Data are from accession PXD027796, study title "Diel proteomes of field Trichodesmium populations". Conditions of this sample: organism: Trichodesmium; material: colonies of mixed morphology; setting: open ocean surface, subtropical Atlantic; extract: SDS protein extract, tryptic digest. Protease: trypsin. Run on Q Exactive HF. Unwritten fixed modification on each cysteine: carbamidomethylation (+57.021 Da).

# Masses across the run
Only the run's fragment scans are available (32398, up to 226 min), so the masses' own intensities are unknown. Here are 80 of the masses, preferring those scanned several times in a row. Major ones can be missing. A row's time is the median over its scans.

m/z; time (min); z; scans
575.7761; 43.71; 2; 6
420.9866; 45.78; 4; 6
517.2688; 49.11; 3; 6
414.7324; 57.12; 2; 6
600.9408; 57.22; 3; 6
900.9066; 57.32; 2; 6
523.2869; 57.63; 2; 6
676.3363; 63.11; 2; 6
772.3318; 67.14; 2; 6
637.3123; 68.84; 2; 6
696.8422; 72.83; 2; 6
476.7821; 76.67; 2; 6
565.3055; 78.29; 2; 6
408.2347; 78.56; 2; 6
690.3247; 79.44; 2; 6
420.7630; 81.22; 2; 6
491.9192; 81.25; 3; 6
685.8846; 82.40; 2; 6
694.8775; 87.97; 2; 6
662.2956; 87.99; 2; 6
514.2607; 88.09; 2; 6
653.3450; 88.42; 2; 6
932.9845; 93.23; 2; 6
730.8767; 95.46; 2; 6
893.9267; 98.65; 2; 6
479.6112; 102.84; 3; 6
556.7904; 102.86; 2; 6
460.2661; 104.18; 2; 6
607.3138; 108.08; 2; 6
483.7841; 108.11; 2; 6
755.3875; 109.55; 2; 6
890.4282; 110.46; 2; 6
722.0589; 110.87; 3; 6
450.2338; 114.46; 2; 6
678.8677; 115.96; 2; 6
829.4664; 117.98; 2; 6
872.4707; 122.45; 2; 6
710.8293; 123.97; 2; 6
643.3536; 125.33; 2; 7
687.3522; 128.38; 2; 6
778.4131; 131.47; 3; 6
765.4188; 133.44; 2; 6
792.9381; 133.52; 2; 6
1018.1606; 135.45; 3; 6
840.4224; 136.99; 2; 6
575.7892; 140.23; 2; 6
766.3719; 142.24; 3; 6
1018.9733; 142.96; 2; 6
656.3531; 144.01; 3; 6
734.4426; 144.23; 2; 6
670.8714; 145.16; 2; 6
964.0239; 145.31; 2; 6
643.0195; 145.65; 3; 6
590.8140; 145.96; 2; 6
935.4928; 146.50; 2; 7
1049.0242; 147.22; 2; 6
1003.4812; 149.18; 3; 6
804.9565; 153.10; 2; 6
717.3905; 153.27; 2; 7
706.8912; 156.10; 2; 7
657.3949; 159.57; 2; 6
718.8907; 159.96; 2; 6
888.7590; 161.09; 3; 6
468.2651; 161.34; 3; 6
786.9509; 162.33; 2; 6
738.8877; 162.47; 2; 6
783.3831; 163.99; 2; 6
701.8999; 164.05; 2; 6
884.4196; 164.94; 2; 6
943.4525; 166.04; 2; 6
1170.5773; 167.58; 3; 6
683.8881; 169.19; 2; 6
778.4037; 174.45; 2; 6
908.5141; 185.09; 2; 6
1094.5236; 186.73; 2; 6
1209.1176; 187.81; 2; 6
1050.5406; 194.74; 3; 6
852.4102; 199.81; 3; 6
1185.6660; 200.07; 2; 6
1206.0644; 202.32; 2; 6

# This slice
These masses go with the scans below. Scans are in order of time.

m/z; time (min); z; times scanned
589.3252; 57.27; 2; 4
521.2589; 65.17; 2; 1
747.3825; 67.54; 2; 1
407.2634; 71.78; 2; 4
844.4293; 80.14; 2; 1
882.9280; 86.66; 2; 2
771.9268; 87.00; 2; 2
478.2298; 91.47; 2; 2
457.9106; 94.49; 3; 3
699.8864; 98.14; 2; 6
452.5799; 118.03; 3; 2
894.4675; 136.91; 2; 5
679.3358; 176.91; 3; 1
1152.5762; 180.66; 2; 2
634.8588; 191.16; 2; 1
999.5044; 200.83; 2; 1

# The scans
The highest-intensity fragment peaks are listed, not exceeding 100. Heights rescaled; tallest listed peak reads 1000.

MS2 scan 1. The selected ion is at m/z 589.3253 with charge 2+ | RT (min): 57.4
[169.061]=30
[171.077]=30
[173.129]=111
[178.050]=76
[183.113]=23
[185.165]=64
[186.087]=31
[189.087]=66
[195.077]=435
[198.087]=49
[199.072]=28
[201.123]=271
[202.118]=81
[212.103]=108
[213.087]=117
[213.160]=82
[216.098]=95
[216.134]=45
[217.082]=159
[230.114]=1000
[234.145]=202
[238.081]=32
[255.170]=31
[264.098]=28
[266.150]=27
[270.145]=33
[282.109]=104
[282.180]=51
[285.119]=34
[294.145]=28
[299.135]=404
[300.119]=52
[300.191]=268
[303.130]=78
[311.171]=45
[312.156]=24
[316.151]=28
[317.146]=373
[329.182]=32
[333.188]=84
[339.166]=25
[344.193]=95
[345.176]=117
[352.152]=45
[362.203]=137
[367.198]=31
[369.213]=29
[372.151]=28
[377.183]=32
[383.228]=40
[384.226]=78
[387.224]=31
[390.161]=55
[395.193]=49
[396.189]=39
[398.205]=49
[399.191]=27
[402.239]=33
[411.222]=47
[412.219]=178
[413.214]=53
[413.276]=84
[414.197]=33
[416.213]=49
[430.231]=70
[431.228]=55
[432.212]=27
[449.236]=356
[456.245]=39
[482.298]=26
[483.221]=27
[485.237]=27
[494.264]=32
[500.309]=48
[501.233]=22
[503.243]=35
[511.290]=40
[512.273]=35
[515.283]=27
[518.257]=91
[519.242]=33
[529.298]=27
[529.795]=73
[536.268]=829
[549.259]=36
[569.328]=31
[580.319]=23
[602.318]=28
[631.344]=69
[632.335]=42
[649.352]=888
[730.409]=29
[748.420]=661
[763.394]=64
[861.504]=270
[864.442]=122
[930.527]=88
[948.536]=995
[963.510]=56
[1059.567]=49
Sequence: TQSLVISSQSK [very strong, 99%]
Annotated peaks:
ion	m/z
int. SL-28	173.13
int. SL-18	183.11
int. LV-28	185.17
int. QS-18	198.09
int. SL	201.12
a2	202.12
b2-18	212.10
b2-17	213.09
int. LV	213.16
int. QS	216.10
y2-18	216.13
b2	230.11
y2	234.15
int. SLV-18	282.18
int. SSQ-18	285.12
b3-18	299.14
b3-17	300.12
int. SLV	300.19
int. SSQ	303.13
int. QSL-18	311.17
b3	317.15
int. QSL	329.18
y3-18	344.19
y3-17	345.18
y3	362.20
int. VISS	387.22
int. SSQS	390.16
b4-18	412.22
int. SLVI	413.28
int. ISSQ	416.21
b4	430.23
y4-18	431.23
y4-17	432.21
y4	449.24
b5-18	511.29
b5-17	512.27
y5-18	518.26
y5-17	519.24
b5	529.30
y10-18^2+	529.80
y5	536.27
parent-18^2+	580.32
y6-18	631.34
y6	649.35
y7-18	730.41
y7	748.42
y8	861.50
y9-18	930.53
y9	948.54
y10-17	1059.57

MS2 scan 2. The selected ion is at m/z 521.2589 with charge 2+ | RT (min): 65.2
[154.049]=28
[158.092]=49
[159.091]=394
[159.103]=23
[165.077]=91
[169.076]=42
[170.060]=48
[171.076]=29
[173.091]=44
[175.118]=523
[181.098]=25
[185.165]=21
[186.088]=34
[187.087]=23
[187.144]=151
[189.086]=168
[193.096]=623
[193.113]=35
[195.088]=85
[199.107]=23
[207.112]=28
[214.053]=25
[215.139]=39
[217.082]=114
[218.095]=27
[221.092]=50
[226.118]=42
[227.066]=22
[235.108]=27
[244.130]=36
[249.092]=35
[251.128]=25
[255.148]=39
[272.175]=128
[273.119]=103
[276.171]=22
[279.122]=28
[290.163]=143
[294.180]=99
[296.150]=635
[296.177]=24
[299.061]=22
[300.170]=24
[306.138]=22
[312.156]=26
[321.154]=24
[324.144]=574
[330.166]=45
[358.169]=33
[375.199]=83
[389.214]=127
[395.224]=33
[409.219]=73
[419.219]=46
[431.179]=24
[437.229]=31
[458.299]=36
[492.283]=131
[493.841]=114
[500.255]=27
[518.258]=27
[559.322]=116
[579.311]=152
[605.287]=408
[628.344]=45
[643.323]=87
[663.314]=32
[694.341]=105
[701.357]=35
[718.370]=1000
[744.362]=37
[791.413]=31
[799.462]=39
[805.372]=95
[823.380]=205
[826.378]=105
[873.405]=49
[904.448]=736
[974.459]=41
Sequence: unassigned

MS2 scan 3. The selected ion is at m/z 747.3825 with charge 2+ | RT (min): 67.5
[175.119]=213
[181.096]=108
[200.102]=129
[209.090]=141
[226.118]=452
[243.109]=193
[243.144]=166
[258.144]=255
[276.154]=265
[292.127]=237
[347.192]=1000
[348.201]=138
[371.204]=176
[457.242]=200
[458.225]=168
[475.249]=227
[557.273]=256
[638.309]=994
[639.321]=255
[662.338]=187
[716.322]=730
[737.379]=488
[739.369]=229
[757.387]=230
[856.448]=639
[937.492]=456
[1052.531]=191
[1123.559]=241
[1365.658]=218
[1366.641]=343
Sequence: KNQADSLVYQAEK [very strong, 99%]
Annotated peaks:
ion	m/z
int. QA	200.10
b2-17	226.12
int. NQ	243.11
b2	243.14
y2-18	258.14
y2	276.15
int. YQ	292.13
y3	347.19
b3	371.20
y4-18	457.24
y4-17	458.23
y4	475.25
b5	557.27
y5	638.31
y6	737.38
b7-18	739.37
b7	757.39
b8	856.45
y8	937.49
y9	1052.53
y10	1123.56
y12	1365.66

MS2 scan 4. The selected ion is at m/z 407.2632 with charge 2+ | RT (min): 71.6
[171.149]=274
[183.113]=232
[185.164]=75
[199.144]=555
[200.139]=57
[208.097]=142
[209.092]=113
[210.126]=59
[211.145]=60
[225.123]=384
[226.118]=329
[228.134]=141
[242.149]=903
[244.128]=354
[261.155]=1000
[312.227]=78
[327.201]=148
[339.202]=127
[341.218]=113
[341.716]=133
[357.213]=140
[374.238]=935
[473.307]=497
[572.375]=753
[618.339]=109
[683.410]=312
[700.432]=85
Sequence: LQVVLNK [very strong, 99%]
Annotated peaks:
ion	m/z
int. VV-28	171.15
int. VV	199.14
int. QV-28	200.14
b2-17	225.12
int. QV	228.13
b2	242.15
y2-17	244.13
y2	261.16
int. VVL	312.23
int. QVV	327.20
b3	341.22
y3-17	357.21
y3	374.24
y4	473.31
y5	572.38
y6-17	683.41
y6	700.43

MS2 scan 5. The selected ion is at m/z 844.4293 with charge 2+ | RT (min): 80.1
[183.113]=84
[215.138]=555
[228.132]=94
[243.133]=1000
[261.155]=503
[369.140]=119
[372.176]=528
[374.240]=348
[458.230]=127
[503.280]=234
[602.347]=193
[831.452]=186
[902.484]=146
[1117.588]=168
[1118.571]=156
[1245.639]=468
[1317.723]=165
Sequence: LEEAGANTATQVELNK [very strong, 99%]
Annotated peaks:
ion	m/z
a2	215.14
int. QV	228.13
b2	243.13
y2	261.16
b3	372.18
y3	374.24
y4	503.28
y5	602.35
y7	831.45
y8	902.48
y10	1117.59
y12	1245.64

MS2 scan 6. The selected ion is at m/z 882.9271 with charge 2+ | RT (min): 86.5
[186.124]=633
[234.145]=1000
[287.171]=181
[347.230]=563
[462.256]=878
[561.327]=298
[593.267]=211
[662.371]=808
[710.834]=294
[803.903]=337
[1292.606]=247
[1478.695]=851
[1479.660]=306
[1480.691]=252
Sequence: unidentified

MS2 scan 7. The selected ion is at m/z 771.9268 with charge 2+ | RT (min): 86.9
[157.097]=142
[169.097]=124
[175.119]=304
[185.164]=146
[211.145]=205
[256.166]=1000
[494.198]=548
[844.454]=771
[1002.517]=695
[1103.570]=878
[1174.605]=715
Sequence: GVVIATGTPSELKDR [very strong, 99%]
Annotated peaks:
ion	m/z
b2	157.10
y1	175.12
b3	256.17
y7	844.45
y9	1002.52
y10	1103.57
y11	1174.61

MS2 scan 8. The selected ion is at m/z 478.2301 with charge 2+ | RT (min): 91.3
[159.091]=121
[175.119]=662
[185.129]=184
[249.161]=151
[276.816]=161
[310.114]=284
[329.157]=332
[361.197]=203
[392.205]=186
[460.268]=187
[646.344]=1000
Sequence: GDHWVWR [very strong, 99%]
Annotated peaks:
ion	m/z
W immonium	159.09
y1	175.12
b3	310.11
y2	361.20
y5^2+	392.21
y3	460.27
y4	646.34

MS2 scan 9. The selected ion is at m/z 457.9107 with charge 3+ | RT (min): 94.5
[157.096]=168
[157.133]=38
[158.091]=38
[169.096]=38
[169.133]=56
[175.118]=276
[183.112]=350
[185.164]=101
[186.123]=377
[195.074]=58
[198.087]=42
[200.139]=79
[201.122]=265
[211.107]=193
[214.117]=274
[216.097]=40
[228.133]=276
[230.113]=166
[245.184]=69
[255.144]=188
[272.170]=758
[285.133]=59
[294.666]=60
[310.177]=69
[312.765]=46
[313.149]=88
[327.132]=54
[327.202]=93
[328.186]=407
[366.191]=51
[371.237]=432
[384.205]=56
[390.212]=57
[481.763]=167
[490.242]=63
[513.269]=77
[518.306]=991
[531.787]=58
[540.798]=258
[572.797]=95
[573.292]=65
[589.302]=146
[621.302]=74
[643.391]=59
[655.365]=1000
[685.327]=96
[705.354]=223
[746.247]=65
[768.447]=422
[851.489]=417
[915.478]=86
Sequence: LNTQM[+15.9949]IHFVPR [moderate, 75%]; or LNTQM[+15.9949]LHFVPR [very weak, 25%]
I/L variants: identical fragment masses.
Annotated peaks (best match):
ion	m/z
y1-17	158.09
y1	175.12
y3^2+	186.12
int. NT-18	198.09
a2	200.14
b2-17	211.11
int. NT	216.10
b2	228.13
int. TQ	230.11
y2-17	255.14
y2	272.17
int. HF	285.13
y5^2+	328.19
y3	371.24
y4	518.31
y9-64^2+	540.80
y9^2+	572.80
y10-17^2+	621.30
y5	655.37
y6	768.45
y7-64	851.49
y7	915.48

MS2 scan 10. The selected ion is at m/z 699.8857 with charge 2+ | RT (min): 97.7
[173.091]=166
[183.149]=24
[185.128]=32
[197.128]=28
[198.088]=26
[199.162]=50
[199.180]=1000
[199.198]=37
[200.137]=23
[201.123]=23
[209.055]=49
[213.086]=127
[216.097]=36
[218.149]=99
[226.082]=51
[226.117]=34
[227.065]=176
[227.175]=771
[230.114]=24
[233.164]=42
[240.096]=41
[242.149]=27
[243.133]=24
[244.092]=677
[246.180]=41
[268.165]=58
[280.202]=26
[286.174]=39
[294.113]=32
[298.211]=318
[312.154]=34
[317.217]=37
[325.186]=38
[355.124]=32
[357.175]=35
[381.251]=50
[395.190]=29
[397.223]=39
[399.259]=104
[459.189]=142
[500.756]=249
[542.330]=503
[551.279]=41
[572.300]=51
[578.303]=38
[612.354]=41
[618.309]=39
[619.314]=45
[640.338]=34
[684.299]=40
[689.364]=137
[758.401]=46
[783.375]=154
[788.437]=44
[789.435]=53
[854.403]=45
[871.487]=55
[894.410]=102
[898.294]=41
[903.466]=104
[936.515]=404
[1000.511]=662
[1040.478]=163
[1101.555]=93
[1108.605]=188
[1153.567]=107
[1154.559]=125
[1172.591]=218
Sequence: LIATPDVM[+15.9949]PQVAK [very strong, 99%]
Annotated peaks:
ion	m/z
int. AT	173.09
int. IA	185.13
a2	199.18
y2-18	200.14
y2-17	201.12
int. PD	213.09
y2	218.15
int. PQ	226.12
b2	227.18
int. IAT-18	268.17
b3-18	280.20
int. IAT	286.17
b3	298.21
int. PDV	312.15
y3	317.22
int. PQV	325.19
b4-18	381.25
b4	399.26
int. PDVM[+15.9949]	459.19
y9^2+	500.76
y5	542.33
y10^2+	551.28
int. PDVM[+15.9949]PQ	684.30
y6	689.36
y7	788.44
y8	903.47
y9-64	936.52
y9	1000.51
y10	1101.56
y11	1172.59

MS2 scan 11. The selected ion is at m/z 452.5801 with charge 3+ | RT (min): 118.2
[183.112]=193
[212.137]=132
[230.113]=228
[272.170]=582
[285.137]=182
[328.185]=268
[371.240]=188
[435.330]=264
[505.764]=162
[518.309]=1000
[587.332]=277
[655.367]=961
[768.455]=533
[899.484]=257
Sequence: LNTQMIHFVPR [moderate, 75%]; or LNTQMLHFVPR [very weak, 25%]
I/L variants: identical fragment masses.
Annotated peaks (best match):
ion	m/z
int. TQ	230.11
y2	272.17
int. HF	285.14
y5^2+	328.19
y3	371.24
y8-17^2+	505.76
y4	518.31
y5	655.37
y6	768.46
y7	899.48

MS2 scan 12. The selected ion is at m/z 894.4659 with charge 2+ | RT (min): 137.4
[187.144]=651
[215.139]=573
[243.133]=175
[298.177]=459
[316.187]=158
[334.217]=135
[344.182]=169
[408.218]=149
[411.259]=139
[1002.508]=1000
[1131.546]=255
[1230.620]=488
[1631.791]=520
Sequence: no confident match

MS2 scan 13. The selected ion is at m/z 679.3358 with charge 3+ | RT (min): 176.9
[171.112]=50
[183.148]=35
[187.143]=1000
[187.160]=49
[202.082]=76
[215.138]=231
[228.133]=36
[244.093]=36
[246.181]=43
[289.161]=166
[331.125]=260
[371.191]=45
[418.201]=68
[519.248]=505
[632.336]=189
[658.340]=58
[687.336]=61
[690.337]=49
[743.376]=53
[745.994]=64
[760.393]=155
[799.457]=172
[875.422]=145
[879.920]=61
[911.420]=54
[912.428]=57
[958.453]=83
Sequence: NLSTEIKDIM[+15.9949]DQISE[+14.0157]GGR [very weak, 35%]
Annotated peaks:
ion	m/z
b2	228.13
y3	289.16
y5	519.25
y6	632.34
b6	658.34
y7-17	743.38
y7	760.39
y8	875.42
y9-64	958.45

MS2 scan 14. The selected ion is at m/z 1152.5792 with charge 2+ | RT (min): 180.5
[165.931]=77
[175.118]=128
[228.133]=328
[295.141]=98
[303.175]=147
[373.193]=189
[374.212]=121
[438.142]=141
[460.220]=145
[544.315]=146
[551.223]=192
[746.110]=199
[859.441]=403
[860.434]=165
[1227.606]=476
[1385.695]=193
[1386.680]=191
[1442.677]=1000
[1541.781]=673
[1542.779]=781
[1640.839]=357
Sequence: INYCLVVGGTGPVDEWGIAGAR [very strong, 99%]
Annotated peaks:
ion	m/z
y1	175.12
b2	228.13
y3	303.18
b3-18	373.19
y4	374.21
int. NYC	438.14
y6	544.32
b4	551.22
y8	859.44
y12	1227.61
y14	1385.70
y15	1442.68
y16	1541.78
y16 iso1	1542.78
y17	1640.84

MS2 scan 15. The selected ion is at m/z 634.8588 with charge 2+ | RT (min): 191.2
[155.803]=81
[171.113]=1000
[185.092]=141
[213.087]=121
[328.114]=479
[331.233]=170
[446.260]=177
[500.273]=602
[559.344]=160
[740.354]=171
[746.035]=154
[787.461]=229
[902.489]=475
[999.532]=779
Sequence: GIVPDDILDALK [very strong, 99%]
Annotated peaks:
ion	m/z
b2	171.11
int. PD-28	185.09
int. PD	213.09
int. PDD	328.11
y3	331.23
y4	446.26
y9^2+	500.27
y5	559.34
y7	787.46
y8	902.49
y9	999.53

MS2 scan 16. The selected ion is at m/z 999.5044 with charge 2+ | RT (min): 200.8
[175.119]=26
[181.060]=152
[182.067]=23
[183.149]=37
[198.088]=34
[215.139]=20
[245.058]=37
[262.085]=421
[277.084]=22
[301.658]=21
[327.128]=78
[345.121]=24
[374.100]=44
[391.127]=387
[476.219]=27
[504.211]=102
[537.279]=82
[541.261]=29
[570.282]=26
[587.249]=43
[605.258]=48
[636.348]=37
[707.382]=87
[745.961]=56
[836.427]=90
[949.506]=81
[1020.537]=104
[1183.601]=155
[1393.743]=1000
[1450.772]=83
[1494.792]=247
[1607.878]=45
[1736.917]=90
Sequence: NM[+15.9949]ELTPIYAIEAVGSFAR [very strong, 99%]
Annotated peaks:
ion	m/z
y1	175.12
b2-64	198.09
int. LT	215.14
b2-17	245.06
b2	262.09
int. M[+15.9949]E	277.08
b3-64	327.13
b3-17	374.10
b3	391.13
a4	476.22
b4	504.21
y5	537.28
b5-64	541.26
b5-18	587.25
b5	605.26
y6	636.35
y7	707.38
y8	836.43
y9	949.51
y10	1020.54
y11	1183.60
y13	1393.74
y14	1494.79
y15	1607.88
y16	1736.92

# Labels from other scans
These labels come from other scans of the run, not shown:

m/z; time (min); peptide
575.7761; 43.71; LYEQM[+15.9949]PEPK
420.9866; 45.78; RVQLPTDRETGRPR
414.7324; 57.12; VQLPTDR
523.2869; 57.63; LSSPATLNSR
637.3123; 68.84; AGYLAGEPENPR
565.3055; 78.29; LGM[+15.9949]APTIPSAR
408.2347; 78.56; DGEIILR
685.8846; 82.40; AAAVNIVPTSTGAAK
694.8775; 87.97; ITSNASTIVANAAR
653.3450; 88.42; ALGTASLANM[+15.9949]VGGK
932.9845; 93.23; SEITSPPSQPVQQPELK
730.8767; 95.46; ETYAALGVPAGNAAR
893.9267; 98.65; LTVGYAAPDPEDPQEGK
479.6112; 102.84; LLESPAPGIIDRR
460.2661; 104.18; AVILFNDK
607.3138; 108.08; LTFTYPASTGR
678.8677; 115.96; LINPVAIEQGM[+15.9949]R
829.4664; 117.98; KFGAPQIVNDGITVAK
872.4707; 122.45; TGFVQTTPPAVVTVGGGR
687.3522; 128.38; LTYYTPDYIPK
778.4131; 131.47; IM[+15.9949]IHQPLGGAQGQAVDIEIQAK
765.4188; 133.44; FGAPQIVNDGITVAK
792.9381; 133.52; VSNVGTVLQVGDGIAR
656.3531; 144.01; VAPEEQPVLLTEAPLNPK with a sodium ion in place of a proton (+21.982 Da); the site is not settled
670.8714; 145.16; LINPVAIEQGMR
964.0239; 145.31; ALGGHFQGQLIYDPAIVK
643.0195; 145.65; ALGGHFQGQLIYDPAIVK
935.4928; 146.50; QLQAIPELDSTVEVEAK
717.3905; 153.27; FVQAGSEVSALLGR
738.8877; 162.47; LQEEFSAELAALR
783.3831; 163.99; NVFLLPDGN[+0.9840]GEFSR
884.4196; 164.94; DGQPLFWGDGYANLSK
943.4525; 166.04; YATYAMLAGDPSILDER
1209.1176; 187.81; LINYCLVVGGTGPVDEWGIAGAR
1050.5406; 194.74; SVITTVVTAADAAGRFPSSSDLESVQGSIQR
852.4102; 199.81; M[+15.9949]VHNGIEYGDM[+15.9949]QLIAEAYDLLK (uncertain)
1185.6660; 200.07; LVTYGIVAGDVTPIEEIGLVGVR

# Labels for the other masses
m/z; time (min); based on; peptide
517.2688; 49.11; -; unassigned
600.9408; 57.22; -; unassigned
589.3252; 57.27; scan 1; TQSLVISSQSK
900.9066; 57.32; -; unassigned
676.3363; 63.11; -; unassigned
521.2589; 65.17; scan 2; unassigned
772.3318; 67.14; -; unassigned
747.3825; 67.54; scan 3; KNQADSLVYQAEK
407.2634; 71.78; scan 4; LQVVLNK
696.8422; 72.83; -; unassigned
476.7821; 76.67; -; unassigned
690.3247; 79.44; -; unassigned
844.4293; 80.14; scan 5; LEEAGANTATQVELNK
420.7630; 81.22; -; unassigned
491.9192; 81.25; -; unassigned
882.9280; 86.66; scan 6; unassigned
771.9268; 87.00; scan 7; GVVIATGTPSELKDR
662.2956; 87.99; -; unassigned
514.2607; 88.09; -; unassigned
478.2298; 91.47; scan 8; GDHWVWR
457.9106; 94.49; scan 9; LNTQM[+15.9949]IHFVPR (I or L uncertain)
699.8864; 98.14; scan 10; LIATPDVM[+15.9949]PQVAK
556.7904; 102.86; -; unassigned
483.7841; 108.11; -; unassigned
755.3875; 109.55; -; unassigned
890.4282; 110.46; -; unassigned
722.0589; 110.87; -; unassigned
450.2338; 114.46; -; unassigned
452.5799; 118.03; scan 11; LNTQMIHFVPR (I or L uncertain)
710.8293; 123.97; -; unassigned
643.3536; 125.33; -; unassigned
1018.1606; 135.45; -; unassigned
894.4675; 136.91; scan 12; unassigned
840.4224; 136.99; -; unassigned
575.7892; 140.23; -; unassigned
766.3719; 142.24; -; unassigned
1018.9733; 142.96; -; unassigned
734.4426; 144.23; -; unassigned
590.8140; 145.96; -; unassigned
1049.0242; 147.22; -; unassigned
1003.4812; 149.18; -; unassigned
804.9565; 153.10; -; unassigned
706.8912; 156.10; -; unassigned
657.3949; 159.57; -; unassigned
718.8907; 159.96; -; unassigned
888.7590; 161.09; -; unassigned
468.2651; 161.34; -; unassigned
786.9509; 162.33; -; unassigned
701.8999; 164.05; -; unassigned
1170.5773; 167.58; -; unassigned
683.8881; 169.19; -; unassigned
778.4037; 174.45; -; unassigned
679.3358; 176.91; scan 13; NLSTEIKDIM[+15.9949]DQISE[+14.0157]GGR (only a guess)
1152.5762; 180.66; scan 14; INYCLVVGGTGPVDEWGIAGAR
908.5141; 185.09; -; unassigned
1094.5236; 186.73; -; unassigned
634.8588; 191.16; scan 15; GIVPDDILDALK
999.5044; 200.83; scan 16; NM[+15.9949]ELTPIYAIEAVGSFAR
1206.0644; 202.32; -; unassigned